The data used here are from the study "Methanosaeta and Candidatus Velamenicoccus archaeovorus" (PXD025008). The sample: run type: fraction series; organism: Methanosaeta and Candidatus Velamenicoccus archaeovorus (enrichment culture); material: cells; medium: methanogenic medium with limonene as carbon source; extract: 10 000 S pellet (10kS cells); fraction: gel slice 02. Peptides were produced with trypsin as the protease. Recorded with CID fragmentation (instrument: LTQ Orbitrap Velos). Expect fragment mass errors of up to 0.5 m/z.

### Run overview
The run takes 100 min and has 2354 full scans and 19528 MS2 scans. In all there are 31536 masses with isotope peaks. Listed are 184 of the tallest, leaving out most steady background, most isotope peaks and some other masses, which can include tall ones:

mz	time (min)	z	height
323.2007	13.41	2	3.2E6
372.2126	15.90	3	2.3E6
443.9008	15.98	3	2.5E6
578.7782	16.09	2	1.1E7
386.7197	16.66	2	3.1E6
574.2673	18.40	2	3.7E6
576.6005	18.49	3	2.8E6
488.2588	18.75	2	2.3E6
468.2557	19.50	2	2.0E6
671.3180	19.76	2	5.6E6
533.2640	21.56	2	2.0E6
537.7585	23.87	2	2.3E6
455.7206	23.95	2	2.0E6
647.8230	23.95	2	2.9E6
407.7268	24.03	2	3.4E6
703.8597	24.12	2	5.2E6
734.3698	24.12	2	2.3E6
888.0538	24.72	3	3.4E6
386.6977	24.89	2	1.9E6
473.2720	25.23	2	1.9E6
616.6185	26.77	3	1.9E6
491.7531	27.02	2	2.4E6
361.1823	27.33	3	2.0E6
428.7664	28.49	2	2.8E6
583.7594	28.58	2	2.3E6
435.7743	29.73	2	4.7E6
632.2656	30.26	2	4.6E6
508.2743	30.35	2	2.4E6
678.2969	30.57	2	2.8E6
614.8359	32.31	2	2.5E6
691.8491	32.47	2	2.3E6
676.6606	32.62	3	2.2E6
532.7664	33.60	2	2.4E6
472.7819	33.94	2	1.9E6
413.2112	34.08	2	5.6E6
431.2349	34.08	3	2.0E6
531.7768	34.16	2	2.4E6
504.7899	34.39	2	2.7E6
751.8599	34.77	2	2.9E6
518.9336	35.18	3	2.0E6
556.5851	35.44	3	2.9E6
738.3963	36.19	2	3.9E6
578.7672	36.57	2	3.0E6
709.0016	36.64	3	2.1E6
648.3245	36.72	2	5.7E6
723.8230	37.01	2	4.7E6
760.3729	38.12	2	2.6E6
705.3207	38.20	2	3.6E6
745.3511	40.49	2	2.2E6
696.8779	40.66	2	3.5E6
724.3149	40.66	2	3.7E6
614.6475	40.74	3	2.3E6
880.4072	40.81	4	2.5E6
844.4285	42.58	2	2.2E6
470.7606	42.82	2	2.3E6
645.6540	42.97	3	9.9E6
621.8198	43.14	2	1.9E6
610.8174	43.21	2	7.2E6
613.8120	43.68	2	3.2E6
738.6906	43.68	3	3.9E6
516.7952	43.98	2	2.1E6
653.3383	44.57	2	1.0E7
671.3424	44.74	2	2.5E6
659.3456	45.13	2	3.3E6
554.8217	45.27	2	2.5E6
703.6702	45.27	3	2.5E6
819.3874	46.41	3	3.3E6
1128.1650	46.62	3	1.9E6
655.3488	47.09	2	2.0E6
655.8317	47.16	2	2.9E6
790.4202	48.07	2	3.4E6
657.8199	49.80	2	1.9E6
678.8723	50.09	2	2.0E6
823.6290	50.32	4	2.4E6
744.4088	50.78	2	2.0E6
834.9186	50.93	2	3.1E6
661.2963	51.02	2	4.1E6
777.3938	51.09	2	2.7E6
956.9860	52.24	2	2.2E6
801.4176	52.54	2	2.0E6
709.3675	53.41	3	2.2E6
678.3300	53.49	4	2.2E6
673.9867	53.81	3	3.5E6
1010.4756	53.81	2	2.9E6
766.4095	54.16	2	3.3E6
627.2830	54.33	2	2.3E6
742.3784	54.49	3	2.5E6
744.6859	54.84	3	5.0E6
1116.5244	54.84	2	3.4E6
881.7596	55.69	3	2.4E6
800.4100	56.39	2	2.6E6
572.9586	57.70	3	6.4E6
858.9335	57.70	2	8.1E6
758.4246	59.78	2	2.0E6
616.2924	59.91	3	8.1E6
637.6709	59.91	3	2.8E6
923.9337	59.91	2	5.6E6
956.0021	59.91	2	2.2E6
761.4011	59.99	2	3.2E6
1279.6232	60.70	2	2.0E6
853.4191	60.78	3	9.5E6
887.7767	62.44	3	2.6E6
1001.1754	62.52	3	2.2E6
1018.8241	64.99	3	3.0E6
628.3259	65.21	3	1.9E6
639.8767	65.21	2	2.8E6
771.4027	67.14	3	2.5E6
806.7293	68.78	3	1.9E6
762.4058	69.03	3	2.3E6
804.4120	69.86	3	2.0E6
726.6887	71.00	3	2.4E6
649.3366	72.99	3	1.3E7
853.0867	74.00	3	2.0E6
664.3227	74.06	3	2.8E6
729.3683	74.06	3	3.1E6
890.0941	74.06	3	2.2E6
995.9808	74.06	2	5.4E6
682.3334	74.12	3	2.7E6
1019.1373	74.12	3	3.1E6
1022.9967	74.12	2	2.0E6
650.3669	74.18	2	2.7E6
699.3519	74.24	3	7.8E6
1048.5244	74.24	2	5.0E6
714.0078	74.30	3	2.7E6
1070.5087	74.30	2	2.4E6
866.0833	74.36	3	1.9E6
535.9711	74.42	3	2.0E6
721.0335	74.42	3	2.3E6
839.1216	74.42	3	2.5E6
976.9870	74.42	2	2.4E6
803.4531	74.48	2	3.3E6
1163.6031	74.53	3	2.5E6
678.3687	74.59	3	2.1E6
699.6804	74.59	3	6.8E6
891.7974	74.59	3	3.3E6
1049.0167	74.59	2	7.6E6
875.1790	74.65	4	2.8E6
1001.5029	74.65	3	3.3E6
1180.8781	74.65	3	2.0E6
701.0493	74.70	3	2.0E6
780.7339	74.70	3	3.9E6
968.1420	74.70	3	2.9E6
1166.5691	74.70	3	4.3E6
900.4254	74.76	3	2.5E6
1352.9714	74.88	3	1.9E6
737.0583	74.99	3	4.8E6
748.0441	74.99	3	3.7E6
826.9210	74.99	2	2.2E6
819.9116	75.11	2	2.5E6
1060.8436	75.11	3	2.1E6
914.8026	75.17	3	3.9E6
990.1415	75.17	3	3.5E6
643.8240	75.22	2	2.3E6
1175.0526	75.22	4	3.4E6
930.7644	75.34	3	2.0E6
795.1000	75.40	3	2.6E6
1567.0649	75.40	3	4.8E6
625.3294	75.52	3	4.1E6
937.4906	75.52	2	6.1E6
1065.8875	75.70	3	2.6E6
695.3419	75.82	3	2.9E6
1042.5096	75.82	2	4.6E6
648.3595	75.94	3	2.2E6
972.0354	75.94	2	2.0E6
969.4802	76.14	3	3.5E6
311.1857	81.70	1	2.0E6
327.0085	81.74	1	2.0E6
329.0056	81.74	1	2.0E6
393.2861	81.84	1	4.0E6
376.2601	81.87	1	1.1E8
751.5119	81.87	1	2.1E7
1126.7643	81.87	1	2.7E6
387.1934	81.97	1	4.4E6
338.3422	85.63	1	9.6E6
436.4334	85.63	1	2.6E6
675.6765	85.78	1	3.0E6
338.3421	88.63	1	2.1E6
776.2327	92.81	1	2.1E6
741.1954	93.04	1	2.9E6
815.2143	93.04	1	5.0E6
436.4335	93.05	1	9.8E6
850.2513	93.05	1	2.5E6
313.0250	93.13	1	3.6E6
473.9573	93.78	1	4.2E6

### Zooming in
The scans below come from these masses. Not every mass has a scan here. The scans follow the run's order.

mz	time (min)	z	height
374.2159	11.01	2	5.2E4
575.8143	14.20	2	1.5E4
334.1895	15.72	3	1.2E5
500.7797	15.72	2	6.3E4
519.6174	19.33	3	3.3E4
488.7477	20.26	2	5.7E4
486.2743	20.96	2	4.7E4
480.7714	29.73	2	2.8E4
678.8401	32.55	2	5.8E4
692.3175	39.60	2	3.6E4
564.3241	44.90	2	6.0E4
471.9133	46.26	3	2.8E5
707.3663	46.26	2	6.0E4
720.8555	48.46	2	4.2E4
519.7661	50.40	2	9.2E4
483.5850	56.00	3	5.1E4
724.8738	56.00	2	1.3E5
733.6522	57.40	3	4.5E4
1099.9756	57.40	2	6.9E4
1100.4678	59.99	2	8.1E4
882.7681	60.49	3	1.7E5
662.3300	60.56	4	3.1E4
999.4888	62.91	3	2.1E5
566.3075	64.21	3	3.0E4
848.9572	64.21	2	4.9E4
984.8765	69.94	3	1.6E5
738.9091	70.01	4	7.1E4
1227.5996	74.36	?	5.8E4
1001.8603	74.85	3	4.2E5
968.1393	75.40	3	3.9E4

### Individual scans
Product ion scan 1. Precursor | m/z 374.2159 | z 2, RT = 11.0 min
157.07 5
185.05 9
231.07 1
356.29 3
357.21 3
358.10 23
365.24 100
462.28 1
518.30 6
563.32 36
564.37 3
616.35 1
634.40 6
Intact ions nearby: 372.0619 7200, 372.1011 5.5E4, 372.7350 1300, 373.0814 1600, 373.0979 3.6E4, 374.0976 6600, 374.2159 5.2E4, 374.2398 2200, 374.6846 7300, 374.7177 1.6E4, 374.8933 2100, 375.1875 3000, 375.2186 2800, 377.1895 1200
Ranked matches:
* LATESVK, 99%
Peaks accounted for: a2+ at 157.07 | b2+ at 185.05 | prec-H2O++ at 365.24 | y4+ at 462.28 | y5+ at 563.32 | y5+ 13C at 564.37 | y6-H2O+ at 616.35 | y6+ at 634.40

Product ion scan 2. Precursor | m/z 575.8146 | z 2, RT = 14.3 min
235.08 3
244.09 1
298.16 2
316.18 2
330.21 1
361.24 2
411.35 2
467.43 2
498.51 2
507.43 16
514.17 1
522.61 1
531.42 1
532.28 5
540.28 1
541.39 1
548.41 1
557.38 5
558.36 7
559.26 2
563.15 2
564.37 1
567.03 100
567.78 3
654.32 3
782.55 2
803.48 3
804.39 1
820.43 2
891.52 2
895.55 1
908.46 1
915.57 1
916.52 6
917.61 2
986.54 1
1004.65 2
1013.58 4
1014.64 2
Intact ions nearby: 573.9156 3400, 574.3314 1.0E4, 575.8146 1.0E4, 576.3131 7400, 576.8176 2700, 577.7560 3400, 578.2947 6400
Ranked matches:
* HPITQENIAK, 99%
Peaks accounted for: b2+ at 235.08 | b8++ at 467.43 | y9++ at 507.43 | y5-NH3+ at 557.38 | prec-H2O++ at 567.03 | b7+ at 820.43 | y9+ at 1013.58 | y9+ 13C at 1014.64

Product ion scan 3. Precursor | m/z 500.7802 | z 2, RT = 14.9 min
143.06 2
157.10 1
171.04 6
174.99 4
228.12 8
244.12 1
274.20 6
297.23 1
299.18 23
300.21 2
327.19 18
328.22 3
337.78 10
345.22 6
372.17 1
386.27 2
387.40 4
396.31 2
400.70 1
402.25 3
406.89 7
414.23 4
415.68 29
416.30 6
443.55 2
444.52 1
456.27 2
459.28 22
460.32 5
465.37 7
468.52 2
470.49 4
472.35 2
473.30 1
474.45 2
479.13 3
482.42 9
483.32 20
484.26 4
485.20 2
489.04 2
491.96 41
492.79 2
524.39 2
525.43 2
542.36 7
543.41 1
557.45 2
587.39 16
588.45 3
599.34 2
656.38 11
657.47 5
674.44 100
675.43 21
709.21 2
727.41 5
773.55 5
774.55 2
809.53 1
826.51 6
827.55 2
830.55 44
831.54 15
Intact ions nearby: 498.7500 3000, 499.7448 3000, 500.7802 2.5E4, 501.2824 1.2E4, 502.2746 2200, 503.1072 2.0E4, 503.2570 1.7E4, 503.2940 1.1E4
Ranked matches:
* AVGVSQGQVR, 99%
Peaks accounted for: b2+ at 171.04 | b3+ at 228.12 | y2+ at 274.20 | a4+ at 299.18 | b4+ at 327.19 | y6++ at 337.78 | a5+ at 386.27 | y7++ at 387.40 | b5-H2O+ at 396.31 | y3+ at 402.25 | b5+ at 414.23 | y8++ at 415.68 | y4+ at 459.28 | y4+ 13C at 460.32 | y9++ at 465.37 | prec-H2O++ at 491.96 | b6-H2O+ at 524.39 | b6+ at 542.36 | b6+ 13C at 543.41 | y5+ at 587.39 | y5+ 13C at 588.45 | b7+ at 599.34 | y6-H2O+ at 656.38 | y6+ at 674.44 | y6+ 13C at 675.43 | b8+ at 727.41 | y7+ at 773.55 | y7+ 13C at 774.55 | b9+ at 826.51 | b9+ 13C at 827.55 | y8+ at 830.55 | y8+ 13C at 831.54

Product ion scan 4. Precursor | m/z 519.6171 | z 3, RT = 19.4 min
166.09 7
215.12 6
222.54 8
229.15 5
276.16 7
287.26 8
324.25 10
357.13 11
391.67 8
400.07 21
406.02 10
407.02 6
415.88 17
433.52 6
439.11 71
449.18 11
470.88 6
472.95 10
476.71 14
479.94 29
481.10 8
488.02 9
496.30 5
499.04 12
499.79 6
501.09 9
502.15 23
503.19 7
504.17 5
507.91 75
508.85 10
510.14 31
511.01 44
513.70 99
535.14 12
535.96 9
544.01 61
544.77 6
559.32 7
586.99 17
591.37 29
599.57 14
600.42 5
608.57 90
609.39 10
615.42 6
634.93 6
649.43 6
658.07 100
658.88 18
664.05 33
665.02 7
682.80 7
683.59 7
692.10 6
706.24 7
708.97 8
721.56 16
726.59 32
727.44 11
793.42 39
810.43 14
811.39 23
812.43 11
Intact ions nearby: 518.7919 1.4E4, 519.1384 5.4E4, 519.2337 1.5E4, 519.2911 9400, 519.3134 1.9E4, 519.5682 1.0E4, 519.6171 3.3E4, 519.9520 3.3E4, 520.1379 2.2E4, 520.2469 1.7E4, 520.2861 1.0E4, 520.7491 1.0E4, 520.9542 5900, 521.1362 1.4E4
Ranked matches:
* EIVEQKQEELRR, 95%
Peaks accounted for: y2++ at 166.09 | a2+ at 215.12 | y4++ at 287.26 | b3-H2O+ at 324.25 | y9+++ at 406.02 | y6++ at 415.88 | y10+++ at 439.11 | y11+++ at 476.71 | y7++ at 479.94 | prec-H2O+++ at 513.70 | y8++ at 544.01 | y9++ at 608.57 | y10++ at 658.07 | b11++ at 692.10

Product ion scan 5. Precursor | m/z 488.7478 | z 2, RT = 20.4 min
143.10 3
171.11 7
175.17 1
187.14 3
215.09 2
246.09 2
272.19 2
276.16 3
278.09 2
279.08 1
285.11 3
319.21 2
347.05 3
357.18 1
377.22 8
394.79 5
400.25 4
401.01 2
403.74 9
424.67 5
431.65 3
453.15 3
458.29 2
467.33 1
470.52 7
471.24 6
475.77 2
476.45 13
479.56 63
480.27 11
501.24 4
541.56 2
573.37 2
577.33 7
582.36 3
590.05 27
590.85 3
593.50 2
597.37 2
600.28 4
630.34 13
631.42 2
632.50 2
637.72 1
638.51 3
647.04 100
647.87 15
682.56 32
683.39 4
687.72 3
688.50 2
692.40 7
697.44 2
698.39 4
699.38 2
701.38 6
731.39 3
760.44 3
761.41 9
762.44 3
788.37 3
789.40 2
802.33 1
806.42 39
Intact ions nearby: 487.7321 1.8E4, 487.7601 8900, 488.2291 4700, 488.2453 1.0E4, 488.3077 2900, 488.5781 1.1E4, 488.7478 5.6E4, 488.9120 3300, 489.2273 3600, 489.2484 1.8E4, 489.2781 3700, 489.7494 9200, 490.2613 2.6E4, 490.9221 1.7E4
Ranked matches:
* AVNDTVMAR, 99%
Peaks accounted for: a2+ at 143.10 | b2+ at 171.11 | y1+ at 175.17 | y2+ at 246.09 | b3+ at 285.11 | y3+ at 377.22 | b4+ at 400.25 | y7++ at 403.74 | y4-H2O+ at 458.29 | y4+ at 476.45 | prec-H2O++ at 479.56 | b5+ at 501.24 | y5+ at 577.33 | b6-H2O+ at 582.36 | b6+ at 600.28 | y6+ at 692.40 | b7+ at 731.39 | y7-H2O+ at 788.37 | y7+ at 806.42

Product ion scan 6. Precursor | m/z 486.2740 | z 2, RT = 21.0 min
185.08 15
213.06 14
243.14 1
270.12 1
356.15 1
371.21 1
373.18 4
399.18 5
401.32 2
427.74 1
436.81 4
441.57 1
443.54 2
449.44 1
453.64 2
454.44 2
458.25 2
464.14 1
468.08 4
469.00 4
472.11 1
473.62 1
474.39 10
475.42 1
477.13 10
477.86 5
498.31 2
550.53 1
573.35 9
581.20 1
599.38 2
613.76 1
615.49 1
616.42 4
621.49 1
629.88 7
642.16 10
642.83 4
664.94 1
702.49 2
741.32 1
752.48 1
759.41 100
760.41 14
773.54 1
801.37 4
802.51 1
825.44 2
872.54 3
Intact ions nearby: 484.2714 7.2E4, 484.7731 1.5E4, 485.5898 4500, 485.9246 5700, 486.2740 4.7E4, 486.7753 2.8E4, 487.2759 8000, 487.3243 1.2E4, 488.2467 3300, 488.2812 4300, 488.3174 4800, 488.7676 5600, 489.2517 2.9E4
Ranked matches:
* VIGEVTPEK, 99%
Peaks accounted for: a2+ at 185.08 | b2+ at 213.06 | y3+ at 373.18 | b4+ at 399.18 | y8++ at 436.81 | y4+ at 474.39 | y4+ 13C at 475.42 | prec-H2O++ at 477.13 | b5+ at 498.31 | y5+ at 573.35 | b6+ at 599.38 | y6+ at 702.49 | y7+ at 759.41 | y7+ 13C at 760.41 | y8+ at 872.54

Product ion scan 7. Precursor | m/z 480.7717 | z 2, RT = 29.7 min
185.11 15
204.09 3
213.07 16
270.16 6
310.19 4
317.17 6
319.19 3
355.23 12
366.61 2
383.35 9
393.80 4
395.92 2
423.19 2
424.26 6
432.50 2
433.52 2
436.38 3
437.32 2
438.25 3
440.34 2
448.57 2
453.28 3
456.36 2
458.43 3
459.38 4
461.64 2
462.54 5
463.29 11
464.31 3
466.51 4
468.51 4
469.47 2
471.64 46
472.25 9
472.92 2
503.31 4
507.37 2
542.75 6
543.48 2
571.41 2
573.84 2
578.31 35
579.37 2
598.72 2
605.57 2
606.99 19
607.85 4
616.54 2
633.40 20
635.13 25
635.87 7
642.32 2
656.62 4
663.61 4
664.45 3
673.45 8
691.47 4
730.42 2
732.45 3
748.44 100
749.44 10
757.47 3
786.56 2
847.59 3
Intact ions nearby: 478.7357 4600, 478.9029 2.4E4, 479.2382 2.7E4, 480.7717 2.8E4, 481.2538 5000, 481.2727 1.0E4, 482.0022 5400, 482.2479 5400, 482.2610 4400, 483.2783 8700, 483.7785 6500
Ranked matches:
* LVGITGTN(deam)GK, 99%
Peaks accounted for: a2+ at 185.11 | y2+ at 204.09 | b2+ at 213.07 | b3+ at 270.16 | y3+ at 319.19 | a4+ at 355.23 | b4+ at 383.35 | y9++ at 424.26 | a5+ at 456.36 | prec-H2O++ at 471.64 | y6+ at 578.31 | y6+ 13C at 579.37 | y7-H2O+ at 673.45 | y7+ at 691.47 | y8-H2O+ at 730.42 | y8+ at 748.44 | y8+ 13C at 749.44 | b8+ at 757.47

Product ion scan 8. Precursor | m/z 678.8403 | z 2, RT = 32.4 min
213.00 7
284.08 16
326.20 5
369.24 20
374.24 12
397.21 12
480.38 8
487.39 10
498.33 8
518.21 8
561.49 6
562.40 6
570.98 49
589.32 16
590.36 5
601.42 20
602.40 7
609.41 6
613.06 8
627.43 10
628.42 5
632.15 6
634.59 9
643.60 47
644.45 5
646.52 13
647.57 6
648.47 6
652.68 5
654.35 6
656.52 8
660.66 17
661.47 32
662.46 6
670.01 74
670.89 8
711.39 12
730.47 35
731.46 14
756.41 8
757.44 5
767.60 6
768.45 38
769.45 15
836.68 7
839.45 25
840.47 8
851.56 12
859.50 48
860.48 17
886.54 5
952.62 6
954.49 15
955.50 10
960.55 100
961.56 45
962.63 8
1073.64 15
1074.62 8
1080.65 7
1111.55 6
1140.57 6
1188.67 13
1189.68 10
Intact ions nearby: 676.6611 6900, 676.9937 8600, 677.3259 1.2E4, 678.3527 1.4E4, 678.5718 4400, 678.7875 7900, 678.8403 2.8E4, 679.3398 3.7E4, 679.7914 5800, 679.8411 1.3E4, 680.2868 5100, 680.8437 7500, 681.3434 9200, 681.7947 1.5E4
Ranked matches:
* APDITEENLQAR, 99%
Peaks accounted for: b3+ at 284.08 | a4+ at 369.24 | y3+ at 374.24 | b4+ at 397.21 | b5-H2O+ at 480.38 | y4+ at 487.39 | b5+ at 498.33 | y5+ at 601.42 | y5+ 13C at 602.40 | b6-H2O+ at 609.41 | b6+ at 627.43 | b6+ 13C at 628.42 | y11-H2O++ at 634.59 | y11++ at 643.60 | prec-H2O++ at 670.01 | y6+ at 730.47 | y6+ 13C at 731.46 | b7+ at 756.41 | b7+ 13C at 757.44 | y7+ at 859.50 | y7+ 13C at 860.48 | y8+ at 960.55 | y8+ 13C at 961.56 | y9+ at 1073.64 | y9+ 13C at 1074.62 | b10+ at 1111.55 | y10+ at 1188.67 | y10+ 13C at 1189.68

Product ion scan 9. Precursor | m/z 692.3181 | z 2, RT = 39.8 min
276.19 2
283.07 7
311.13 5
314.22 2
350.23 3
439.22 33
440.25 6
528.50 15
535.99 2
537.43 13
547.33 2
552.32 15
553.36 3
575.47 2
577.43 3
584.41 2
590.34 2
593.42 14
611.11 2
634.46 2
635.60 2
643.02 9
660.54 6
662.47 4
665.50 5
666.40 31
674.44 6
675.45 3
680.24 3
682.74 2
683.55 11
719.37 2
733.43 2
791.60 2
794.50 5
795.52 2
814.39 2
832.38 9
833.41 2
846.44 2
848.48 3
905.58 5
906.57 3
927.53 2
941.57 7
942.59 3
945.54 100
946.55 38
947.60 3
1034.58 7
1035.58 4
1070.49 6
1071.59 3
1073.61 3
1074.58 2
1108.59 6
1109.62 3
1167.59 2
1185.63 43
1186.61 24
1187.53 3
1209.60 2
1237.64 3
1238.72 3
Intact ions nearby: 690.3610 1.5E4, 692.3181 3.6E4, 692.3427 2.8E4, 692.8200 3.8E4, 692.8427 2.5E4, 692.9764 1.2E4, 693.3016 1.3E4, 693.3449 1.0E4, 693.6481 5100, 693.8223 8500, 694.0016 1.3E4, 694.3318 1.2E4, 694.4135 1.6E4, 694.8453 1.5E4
Ranked matches:
* FYQPGEDMAAVR, 95%
Peaks accounted for: a2+ at 283.07 | b2+ at 311.13 | b3+ at 439.22 | b3+ 13C at 440.25 | y10-H2O++ at 528.50 | y10++ at 537.43 | y5+ at 547.33 | b5+ at 593.42 | y6+ at 662.47 | prec-H2O++ at 683.55 | y8+ at 848.48 | y9-H2O+ at 927.53 | y9+ at 945.54 | y9+ 13C at 946.55 | y10+ at 1073.61 | y10+ 13C at 1074.58 | b11+ at 1209.60

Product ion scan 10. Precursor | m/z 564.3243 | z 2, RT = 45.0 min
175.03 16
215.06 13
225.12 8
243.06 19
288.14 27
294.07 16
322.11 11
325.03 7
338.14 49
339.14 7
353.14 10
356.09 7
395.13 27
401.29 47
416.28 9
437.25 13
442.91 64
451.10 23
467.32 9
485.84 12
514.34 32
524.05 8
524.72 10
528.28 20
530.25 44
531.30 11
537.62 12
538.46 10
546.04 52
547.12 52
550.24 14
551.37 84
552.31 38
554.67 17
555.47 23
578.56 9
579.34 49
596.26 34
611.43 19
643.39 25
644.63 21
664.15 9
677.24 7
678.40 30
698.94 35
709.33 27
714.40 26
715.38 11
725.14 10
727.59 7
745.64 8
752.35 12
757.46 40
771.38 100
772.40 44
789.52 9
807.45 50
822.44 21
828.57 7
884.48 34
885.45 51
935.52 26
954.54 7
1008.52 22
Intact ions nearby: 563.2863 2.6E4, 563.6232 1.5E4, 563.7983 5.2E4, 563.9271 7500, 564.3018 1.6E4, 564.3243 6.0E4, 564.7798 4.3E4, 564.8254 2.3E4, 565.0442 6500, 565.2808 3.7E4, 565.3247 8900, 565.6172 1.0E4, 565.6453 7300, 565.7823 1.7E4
Ranked matches:
* ELGANEILIR, 99%
Peaks accounted for: y1+ at 175.03 | a2+ at 215.06 | b2-H2O+ at 225.12 | b2+ at 243.06 | y2+ at 288.14 | y5++ at 322.11 | b4-H2O+ at 353.14 | y3+ at 401.29 | y4+ at 514.34 | prec-H2O++ at 555.47 | b6-H2O+ at 596.26 | y5+ at 643.39 | b7-H2O+ at 709.33 | y6+ at 757.46 | b8-H2O+ at 822.44 | y7+ at 828.57 | y8+ at 885.45 | b9-H2O+ at 935.52

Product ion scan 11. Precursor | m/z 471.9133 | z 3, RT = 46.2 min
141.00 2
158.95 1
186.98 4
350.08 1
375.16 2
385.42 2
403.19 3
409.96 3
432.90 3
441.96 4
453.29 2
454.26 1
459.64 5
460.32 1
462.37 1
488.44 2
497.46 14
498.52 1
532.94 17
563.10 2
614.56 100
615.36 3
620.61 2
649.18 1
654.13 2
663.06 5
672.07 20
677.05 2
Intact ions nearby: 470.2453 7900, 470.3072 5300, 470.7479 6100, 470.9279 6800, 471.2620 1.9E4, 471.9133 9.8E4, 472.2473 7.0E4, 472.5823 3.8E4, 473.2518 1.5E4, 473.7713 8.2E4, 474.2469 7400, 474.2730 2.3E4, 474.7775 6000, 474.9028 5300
Ranked matches:
* ADYAETVELFKK, 90%
Peaks accounted for: b2+ at 186.98 | b4-H2O+ at 403.19 | y10+++ at 409.96 | y7++ at 432.90 | y8++ at 497.46 | y9++ at 532.94 | y10++ at 614.56 | y11-H2O++ at 663.06 | y11++ at 672.07

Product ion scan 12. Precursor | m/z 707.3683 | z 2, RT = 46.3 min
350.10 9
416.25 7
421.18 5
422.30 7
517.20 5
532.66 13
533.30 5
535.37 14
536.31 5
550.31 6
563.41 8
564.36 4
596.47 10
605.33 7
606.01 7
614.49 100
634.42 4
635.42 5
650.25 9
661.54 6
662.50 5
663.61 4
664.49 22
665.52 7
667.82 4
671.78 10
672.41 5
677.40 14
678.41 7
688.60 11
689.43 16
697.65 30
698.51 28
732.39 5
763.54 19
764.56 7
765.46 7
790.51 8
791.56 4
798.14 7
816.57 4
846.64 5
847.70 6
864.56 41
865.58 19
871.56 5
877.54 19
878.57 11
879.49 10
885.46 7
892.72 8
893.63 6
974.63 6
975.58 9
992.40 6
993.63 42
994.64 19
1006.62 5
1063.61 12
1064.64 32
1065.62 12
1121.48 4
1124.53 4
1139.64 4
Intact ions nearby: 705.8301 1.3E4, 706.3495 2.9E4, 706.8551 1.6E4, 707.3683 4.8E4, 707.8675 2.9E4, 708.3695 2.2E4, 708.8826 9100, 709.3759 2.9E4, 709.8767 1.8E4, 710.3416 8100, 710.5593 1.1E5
Ranked matches:
* ADYAETVELFKK, 99%
Peaks accounted for: b3+ at 350.10 | b4+ at 421.18 | y3+ at 422.30 | y4+ at 535.37 | y4+ 13C at 536.31 | b5+ at 550.31 | y10++ at 614.49 | y5+ at 664.49 | y5+ 13C at 665.52 | b7-H2O+ at 732.39 | y6+ at 763.54 | y6+ 13C at 764.56 | y7-H2O+ at 846.64 | y7+ at 864.56 | y7+ 13C at 865.58 | y8-H2O+ at 975.58 | b9+ at 992.40 | y8+ at 993.63 | y8+ 13C at 994.64 | y9+ at 1064.64 | y9+ 13C at 1065.62 | b10-H2O+ at 1121.48 | b10+ at 1139.64

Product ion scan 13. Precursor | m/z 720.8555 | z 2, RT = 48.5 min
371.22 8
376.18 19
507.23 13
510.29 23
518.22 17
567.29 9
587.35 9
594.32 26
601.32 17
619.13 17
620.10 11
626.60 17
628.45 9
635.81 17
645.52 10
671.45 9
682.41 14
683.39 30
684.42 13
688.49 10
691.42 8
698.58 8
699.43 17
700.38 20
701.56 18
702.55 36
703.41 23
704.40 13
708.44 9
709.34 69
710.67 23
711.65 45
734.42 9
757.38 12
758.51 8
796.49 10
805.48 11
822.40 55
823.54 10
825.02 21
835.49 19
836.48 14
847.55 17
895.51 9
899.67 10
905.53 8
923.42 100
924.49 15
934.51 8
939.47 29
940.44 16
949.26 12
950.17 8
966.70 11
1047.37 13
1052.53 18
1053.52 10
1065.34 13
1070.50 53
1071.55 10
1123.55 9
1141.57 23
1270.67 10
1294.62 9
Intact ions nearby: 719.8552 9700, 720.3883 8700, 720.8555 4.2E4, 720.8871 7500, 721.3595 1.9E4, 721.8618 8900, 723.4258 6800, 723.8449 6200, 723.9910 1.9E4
Ranked matches:
* VAEAFTLDSMTQK, 99%
Peaks accounted for: b4+ at 371.22 | y3+ at 376.18 | y4+ at 507.23 | b5+ at 518.22 | y5+ at 594.32 | b6-H2O+ at 601.32 | y11++ at 635.81 | y12++ at 671.45 | y6+ at 709.34 | prec-H2O++ at 711.65 | y7+ at 822.40 | y7+ 13C at 823.54 | b8+ at 847.55 | y8+ at 923.42 | y8+ 13C at 924.49 | b9+ at 934.51 | y9-H2O+ at 1052.53 | y9+ at 1070.50 | y9+ 13C at 1071.55 | y10-H2O+ at 1123.55 | y10+ at 1141.57 | y11+ at 1270.67 | b12+ at 1294.62

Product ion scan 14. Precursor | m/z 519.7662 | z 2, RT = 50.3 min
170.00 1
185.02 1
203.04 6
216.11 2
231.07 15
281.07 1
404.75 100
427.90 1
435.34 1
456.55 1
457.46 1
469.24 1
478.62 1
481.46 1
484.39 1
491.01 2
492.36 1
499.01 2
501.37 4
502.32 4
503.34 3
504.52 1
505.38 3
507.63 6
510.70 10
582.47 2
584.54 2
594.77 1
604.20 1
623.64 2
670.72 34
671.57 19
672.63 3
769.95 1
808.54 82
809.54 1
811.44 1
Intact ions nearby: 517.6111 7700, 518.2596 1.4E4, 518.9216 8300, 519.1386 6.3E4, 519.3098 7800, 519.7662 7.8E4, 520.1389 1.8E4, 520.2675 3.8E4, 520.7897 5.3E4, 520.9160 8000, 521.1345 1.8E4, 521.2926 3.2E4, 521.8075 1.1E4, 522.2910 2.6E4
Ranked matches:
* TEPEFLFR, 98%
Peaks accounted for: a2+ at 203.04 | b2+ at 231.07 | y6++ at 404.75 | prec-H2O++ at 510.70 | y4+ at 582.47 | y6+ at 808.54 | y6+ 13C at 809.54

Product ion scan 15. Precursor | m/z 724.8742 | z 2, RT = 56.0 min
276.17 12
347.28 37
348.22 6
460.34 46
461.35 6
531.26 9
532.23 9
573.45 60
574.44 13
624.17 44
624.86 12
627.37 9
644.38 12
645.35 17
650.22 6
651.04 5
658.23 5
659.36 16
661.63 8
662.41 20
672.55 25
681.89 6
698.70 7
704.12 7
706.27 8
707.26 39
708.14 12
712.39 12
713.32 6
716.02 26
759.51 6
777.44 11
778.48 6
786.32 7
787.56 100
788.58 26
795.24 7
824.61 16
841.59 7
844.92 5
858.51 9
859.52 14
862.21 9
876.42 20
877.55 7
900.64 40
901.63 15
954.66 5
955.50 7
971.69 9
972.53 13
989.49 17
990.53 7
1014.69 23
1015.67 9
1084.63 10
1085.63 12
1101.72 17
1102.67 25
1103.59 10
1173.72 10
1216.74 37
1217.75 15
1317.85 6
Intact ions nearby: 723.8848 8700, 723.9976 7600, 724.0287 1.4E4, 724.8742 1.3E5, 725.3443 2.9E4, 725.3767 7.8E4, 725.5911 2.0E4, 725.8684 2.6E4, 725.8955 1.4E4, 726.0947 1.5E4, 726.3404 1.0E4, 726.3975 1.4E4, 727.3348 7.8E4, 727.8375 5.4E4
Ranked matches:
* MTDSNLDVLLATR, 99%
Peaks accounted for: y2+ at 276.17 | y3+ at 347.28 | b3+ at 348.22 | y4+ at 460.34 | y4+ 13C at 461.35 | b5-H2O+ at 531.26 | b5-NH3+ at 532.23 | y5+ at 573.45 | y5+ 13C at 574.44 | b6-H2O+ at 644.38 | b6-NH3+ at 645.35 | y12++ at 659.36 | b6+ at 662.41 | y6+ at 672.55 | prec-H2O++ at 716.02 | b7-H2O+ at 759.51 | b7+ at 777.44 | b7+ 13C at 778.48 | y7+ at 787.56 | y7+ 13C at 788.58 | b8-H2O+ at 858.51 | b8-NH3+ at 859.52 | b8+ at 876.42 | b8+ 13C at 877.55 | y8+ at 900.64 | y8+ 13C at 901.63 | b9-NH3+ at 972.53 | b9+ at 989.49 | b9+ 13C at 990.53 | y9+ at 1014.69 | y9+ 13C at 1015.67 | b10-H2O+ at 1084.63 | b10-NH3+ at 1085.63 | y10+ at 1101.72 | b10+ at 1102.67 | b10+ 13C at 1103.59 | b11+ at 1173.72 | y11+ at 1216.74 | y11+ 13C at 1217.75 | y12+ at 1317.85

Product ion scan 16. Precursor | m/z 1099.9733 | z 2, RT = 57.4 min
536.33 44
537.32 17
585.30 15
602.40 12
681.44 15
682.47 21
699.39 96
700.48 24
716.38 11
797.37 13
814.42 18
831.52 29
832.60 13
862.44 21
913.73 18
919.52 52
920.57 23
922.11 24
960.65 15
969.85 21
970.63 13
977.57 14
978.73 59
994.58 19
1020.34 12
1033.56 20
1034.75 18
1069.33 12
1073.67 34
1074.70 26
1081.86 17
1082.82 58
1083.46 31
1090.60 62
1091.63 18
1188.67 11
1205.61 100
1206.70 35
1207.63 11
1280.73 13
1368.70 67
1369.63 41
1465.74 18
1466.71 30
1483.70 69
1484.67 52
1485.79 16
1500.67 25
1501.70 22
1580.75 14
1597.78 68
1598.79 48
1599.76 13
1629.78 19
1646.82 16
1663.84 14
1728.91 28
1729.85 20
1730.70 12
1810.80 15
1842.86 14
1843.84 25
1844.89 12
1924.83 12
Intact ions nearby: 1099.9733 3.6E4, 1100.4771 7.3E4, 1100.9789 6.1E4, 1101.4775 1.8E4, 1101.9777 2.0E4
Ranked matches:
* SGVLNMNDYDGNGYYFNAGK, 99%
Peaks accounted for: y5+ at 536.33 | y5+ 13C at 537.32 | b6-NH3+ at 585.30 | b6+ at 602.40 | y6-H2O+ at 681.44 | y6-NH3+ at 682.47 | y6+ at 699.39 | y6+ 13C at 700.48 | b7+ at 716.38 | b8-NH3+ at 814.42 | b8+ at 831.52 | b8+ 13C at 832.60 | y7+ at 862.44 | y8+ at 919.52 | y8+ 13C at 920.57 | y16++ at 922.11 | b9-NH3+ at 977.57 | y17++ at 978.73 | b9+ at 994.58 | y9+ at 1033.56 | y10+ at 1090.60 | y10+ 13C at 1091.63 | y11-NH3+ at 1188.67 | y11+ at 1205.61 | y11+ 13C at 1206.70 | b12+ at 1280.73 | y12+ at 1368.70 | y12+ 13C at 1369.63 | y13-H2O+ at 1465.74 | y13-NH3+ at 1466.71 | y13+ at 1483.70 | y13+ 13C at 1484.67 | b14+ at 1500.67 | b14+ 13C at 1501.70 | y14-NH3+ at 1580.75 | y14+ at 1597.78 | y14+ 13C at 1598.79 | b15-NH3+ at 1646.82 | b15+ at 1663.84 | y15+ at 1728.91 | y15+ 13C at 1729.85 | b16+ at 1810.80 | y16+ at 1842.86 | b17+ at 1924.83

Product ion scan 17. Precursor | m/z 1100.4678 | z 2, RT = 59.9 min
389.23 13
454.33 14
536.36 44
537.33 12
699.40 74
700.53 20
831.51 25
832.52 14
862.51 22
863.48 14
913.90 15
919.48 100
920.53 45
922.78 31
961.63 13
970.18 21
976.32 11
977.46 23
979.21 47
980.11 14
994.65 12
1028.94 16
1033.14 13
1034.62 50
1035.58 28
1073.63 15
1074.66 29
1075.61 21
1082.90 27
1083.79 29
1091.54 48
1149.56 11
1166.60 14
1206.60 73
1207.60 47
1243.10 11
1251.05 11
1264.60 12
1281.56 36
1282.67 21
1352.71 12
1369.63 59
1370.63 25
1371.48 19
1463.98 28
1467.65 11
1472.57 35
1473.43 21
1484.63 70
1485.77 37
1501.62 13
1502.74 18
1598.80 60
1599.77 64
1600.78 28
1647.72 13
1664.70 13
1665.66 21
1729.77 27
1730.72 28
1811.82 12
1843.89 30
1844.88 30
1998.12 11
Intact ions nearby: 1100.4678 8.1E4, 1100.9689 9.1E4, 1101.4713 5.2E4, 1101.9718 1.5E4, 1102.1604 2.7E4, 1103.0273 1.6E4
Against scan 16, this peptide measures about 0.99 Da heavier. Shared peaks include that scan's b8+, b9+, y5+, y6+, y7+, y8+ and y17++.
Ranked matches:
* SGVLNMNDYDGN(deam)GYYFNAGK, 98%
Peaks accounted for: y4+ at 389.23 | b5-NH3+ at 454.33 | y5+ at 536.36 | y5+ 13C at 537.33 | y6+ at 699.40 | y6+ 13C at 700.53 | b8+ at 831.51 | b8+ 13C at 832.52 | y7+ at 862.51 | y7+ 13C at 863.48 | y8+ at 919.48 | y8+ 13C at 920.53 | y16++ at 922.78 | y17-H2O++ at 970.18 | b9-NH3+ at 977.46 | y17++ at 979.21 | b9+ at 994.65 | y9+ at 1034.62 | y9+ 13C at 1035.58 | b11-NH3+ at 1149.56 | b11+ at 1166.60 | y11+ at 1206.60 | y11+ 13C at 1207.60 | b12-NH3+ at 1264.60 | b12+ at 1281.56 | b12+ 13C at 1282.67 | y12+ at 1369.63 | y12+ 13C at 1370.63 | y13-NH3+ at 1467.65 | y13+ at 1484.63 | y13+ 13C at 1485.77 | b14+ at 1501.62 | y14+ at 1598.80 | y14+ 13C at 1599.77 | b15-NH3+ at 1647.72 | b15+ at 1664.70 | y15+ at 1729.77 | y15+ 13C at 1730.72 | b16+ at 1811.82 | y16+ at 1843.89 | y16+ 13C at 1844.88

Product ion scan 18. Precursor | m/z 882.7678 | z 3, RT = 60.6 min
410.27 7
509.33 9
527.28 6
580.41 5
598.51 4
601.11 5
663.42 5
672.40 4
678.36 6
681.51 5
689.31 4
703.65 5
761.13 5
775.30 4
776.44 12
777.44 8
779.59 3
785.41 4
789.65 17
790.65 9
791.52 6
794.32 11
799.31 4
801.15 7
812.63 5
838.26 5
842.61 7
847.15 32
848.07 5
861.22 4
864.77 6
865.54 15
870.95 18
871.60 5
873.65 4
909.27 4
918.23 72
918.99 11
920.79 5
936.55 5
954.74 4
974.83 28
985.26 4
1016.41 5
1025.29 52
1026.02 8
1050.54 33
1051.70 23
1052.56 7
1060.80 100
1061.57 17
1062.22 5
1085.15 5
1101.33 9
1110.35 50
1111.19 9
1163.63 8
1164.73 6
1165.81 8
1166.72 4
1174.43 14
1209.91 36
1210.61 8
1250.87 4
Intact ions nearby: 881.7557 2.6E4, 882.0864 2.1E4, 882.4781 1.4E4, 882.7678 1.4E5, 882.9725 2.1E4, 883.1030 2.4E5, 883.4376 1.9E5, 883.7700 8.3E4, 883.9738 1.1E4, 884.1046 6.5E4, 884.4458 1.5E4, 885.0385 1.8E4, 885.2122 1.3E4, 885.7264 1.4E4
Ranked matches:
* EVAQVATIAAN(deam)GDNKIGSDIAEAMEK, 90%
* EVAQVATIAANGDN(deam)KIGSDIAEAMEK, 10%
Fragments explained for the first candidate: b4-H2O+ at 410.27 | b5-H2O+ at 509.33 | b5+ at 527.28 | b6+ at 598.51 | y14++ at 761.13 | y15++ at 789.65 | b8-H2O+ at 794.32 | b8+ at 812.63 | y16++ at 847.15 | b9-H2O+ at 865.54 | b18++ at 870.95 | y18++ at 918.23 | b10-H2O+ at 936.55 | y19++ at 974.83 | y20++ at 1025.29 | y10+ at 1050.54 | y10+ 13C at 1051.70 | y21++ at 1060.80 | b22++ at 1085.15 | y22-H2O++ at 1101.33 | y22++ at 1110.35 | y11+ at 1163.63 | y11+ 13C at 1164.73 | y23++ at 1174.43 | y24++ at 1209.91

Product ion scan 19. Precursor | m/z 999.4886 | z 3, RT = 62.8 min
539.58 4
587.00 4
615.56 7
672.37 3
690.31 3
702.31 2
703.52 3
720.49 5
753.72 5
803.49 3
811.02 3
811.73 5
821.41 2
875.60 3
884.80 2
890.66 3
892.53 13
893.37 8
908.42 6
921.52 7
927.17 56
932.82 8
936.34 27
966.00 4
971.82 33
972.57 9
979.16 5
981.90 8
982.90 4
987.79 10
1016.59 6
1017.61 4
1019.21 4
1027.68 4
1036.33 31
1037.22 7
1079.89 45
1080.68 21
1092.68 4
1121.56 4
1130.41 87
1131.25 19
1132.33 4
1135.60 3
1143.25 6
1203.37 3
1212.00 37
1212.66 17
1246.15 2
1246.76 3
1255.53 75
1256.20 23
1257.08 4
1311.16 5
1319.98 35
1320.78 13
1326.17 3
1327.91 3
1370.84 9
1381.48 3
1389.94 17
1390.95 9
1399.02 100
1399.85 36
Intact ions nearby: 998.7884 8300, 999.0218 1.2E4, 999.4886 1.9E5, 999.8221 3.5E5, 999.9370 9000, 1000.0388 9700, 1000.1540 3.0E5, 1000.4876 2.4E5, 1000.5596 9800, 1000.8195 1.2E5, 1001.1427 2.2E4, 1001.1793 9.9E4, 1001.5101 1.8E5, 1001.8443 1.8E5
Ranked matches: unassigned

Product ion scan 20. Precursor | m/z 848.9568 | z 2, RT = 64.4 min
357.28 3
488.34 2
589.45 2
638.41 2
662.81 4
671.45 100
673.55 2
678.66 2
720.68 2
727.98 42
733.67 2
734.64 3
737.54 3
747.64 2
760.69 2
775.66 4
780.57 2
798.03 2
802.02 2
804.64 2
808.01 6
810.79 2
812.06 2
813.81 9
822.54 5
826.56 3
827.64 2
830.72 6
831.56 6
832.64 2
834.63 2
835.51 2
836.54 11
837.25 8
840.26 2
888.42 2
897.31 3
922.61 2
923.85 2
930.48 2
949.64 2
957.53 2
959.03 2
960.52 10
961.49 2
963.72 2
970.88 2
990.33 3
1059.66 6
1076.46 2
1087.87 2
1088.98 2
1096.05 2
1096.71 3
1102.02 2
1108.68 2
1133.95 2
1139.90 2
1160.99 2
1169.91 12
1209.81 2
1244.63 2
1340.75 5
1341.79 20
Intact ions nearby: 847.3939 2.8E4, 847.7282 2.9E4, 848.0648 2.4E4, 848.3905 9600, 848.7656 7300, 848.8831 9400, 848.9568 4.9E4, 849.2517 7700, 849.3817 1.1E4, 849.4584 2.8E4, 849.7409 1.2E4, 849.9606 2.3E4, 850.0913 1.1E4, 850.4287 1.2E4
Ranked matches:
* LELPGQVNAWTMPIK, 99%
Peaks accounted for: y3+ at 357.28 | y5+ at 589.45 | y12++ at 671.45 | y13++ at 727.98 | b7+ at 737.54 | y6+ at 775.66 | b9+ at 922.61 | y8+ at 960.52 | y8+ 13C at 961.49 | y9+ at 1059.66 | b10+ at 1108.68 | y11+ at 1244.63 | b12+ at 1340.75 | y12+ at 1341.79

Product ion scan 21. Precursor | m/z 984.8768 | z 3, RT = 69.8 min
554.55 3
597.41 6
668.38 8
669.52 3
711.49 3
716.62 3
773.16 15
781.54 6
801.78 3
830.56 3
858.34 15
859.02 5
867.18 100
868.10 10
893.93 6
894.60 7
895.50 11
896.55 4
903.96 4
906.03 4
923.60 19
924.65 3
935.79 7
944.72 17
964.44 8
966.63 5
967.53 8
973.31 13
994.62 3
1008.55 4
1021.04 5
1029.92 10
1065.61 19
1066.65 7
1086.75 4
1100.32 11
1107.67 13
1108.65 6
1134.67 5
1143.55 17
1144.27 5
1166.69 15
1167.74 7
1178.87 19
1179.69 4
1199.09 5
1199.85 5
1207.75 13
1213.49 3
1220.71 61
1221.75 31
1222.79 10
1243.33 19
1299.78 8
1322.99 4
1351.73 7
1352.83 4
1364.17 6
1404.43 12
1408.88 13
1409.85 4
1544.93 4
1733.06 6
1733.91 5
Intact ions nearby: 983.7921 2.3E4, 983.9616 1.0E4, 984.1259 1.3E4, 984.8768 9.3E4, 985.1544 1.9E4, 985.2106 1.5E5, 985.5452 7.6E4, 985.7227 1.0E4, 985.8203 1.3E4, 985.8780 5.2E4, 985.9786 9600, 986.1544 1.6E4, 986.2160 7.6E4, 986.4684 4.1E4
Ranked matches:
* IIAQERPDALLPNLGGQTGLNLASSLYK, 99%
Peaks accounted for: y5+ at 597.41 | y6+ at 668.38 | y6+ 13C at 669.52 | b6+ at 711.49 | b13++ at 716.62 | b14++ at 773.16 | y7+ at 781.54 | y17-H2O++ or y17-NH3++ at 858.34 | y17++ at 867.18 | b17++ at 893.93 | y8+ at 895.50 | y8+ 13C at 896.55 | b8+ or y18++ at 923.60 | b18++ at 944.72 | b19++ at 973.31 | b9+ at 994.62 | y9+ at 1008.55 | b20++ at 1029.92 | y10+ at 1065.61 | y10+ 13C at 1066.65 | b21++ at 1086.75 | b10+ at 1107.67 | b10+ 13C at 1108.65 | b22++ at 1143.55 | y11+ at 1166.69 | y11+ 13C at 1167.74 | b23++ at 1178.87 | b11+ at 1220.71 | b11+ 13C at 1221.75 | b12-H2O+ at 1299.78 | y13+ at 1351.73 | y13+ 13C at 1352.83 | y14+ at 1408.88 | y14+ 13C at 1409.85 | b14+ at 1544.93 | y17+ at 1733.06 | y17+ 13C at 1733.91

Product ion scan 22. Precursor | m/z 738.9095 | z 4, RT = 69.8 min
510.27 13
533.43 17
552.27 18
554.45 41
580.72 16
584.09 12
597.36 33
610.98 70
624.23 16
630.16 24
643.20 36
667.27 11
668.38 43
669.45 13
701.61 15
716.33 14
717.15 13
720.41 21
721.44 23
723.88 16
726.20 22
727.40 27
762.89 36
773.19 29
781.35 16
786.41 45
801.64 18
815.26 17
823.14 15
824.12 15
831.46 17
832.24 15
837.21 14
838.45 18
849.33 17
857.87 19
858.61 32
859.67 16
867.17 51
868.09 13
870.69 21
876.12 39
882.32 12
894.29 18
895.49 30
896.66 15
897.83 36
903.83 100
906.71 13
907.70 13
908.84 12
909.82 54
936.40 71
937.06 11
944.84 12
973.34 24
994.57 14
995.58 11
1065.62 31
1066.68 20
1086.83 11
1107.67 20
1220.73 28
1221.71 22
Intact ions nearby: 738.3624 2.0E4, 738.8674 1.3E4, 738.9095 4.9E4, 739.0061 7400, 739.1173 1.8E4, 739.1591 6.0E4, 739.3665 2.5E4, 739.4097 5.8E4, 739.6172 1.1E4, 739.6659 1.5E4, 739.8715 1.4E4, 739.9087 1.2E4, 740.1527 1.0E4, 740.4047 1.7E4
The same neutral mass as scan 21, in a different charge state and at about the same time. Shared peaks include that scan's b19++, b21++, y5+, y6+, y7+, y8+, y10+ and y17++.
Ranked matches:
* IIAQERPDALLPNLGGQTGLNLASSLYK, 99%
Peaks accounted for: y4+ at 510.27 | y10++ at 533.43 | b10++ at 554.45 | y5+ at 597.36 | b11++ at 610.98 | y6+ at 668.38 | y6+ 13C at 669.45 | b14++ at 773.19 | y7+ at 781.35 | b15++ at 801.64 | y17++ at 867.17 | b17++ at 894.29 | y8+ at 895.49 | y8+ 13C at 896.66 | y26+++ at 909.82 | b19++ at 973.34 | b9+ at 994.57 | y10+ at 1065.62 | y10+ 13C at 1066.68 | b21++ at 1086.83 | b10+ at 1107.67 | b11+ at 1220.73 | b11+ 13C at 1221.71

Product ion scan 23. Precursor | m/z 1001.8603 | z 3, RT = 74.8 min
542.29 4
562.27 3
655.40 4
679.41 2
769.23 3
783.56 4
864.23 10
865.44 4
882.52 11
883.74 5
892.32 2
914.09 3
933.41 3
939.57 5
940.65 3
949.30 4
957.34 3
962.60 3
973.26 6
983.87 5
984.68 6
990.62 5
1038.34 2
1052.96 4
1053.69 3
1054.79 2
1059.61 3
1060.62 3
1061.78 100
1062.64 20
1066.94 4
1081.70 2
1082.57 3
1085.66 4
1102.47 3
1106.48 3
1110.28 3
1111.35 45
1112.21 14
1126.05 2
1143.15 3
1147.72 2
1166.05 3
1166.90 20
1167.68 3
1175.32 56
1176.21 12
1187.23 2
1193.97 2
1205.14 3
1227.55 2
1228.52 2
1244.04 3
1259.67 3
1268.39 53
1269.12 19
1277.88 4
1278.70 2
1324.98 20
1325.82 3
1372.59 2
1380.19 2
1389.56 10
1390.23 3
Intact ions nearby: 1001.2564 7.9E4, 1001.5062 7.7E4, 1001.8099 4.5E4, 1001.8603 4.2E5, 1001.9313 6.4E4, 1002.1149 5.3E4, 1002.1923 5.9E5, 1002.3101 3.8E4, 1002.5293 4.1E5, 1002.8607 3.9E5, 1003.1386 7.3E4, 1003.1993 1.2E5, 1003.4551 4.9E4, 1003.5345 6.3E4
Ranked matches:
* LLELWQVPQAVATDKDDAAFLQFAASR, 99%
Peaks accounted for: b5+ at 655.40 | y6+ at 679.41 | b6+ at 783.56 | y16++ at 864.23 | b7+ at 882.52 | y8+ at 939.57 | y8+ 13C at 940.65 | y20++ at 1061.78 | y10+ at 1081.70 | y21++ at 1111.35 | y22-NH3++ at 1166.90 | y22++ at 1175.32 | y23++ at 1268.39 | b11+ at 1277.88 | b11+ 13C at 1278.70 | y24++ at 1324.98 | y25++ at 1389.56

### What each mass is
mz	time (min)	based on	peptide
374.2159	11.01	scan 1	LATESVK
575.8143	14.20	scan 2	HPITQENIAK
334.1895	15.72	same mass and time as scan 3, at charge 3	AVGVSQGQVR
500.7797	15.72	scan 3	AVGVSQGQVR
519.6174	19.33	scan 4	EIVEQKQEELRR
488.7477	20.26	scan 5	AVNDTVMAR
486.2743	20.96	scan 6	VIGEVTPEK
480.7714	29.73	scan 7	LVGITGTN(deam)GK
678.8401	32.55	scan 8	APDITEENLQAR
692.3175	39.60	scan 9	FYQPGEDMAAVR
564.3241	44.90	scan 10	ELGANEILIR
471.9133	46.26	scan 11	ADYAETVELFKK
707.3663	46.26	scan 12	ADYAETVELFKK
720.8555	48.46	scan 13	VAEAFTLDSMTQK
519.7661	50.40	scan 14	TEPEFLFR
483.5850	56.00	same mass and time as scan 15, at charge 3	MTDSNLDVLLATR
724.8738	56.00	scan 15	MTDSNLDVLLATR
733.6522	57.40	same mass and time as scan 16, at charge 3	SGVLNMNDYDGNGYYFNAGK
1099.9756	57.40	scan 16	SGVLNMNDYDGNGYYFNAGK
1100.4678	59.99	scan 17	SGVLNMNDYDGN(deam)GYYFNAGK
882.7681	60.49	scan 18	EVAQVATIAAN(deam)GDNKIGSDIAEAMEK (site uncertain)
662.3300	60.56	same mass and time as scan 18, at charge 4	EVAQVATIAAN(deam)GDNKIGSDIAEAMEK (site uncertain)
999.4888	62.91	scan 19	unassigned
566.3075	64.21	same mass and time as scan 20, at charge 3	LELPGQVNAWTMPIK
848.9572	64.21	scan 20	LELPGQVNAWTMPIK
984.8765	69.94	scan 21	IIAQERPDALLPNLGGQTGLNLASSLYK
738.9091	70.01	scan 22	IIAQERPDALLPNLGGQTGLNLASSLYK
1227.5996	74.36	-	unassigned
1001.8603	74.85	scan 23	LLELWQVPQAVATDKDDAAFLQFAASR
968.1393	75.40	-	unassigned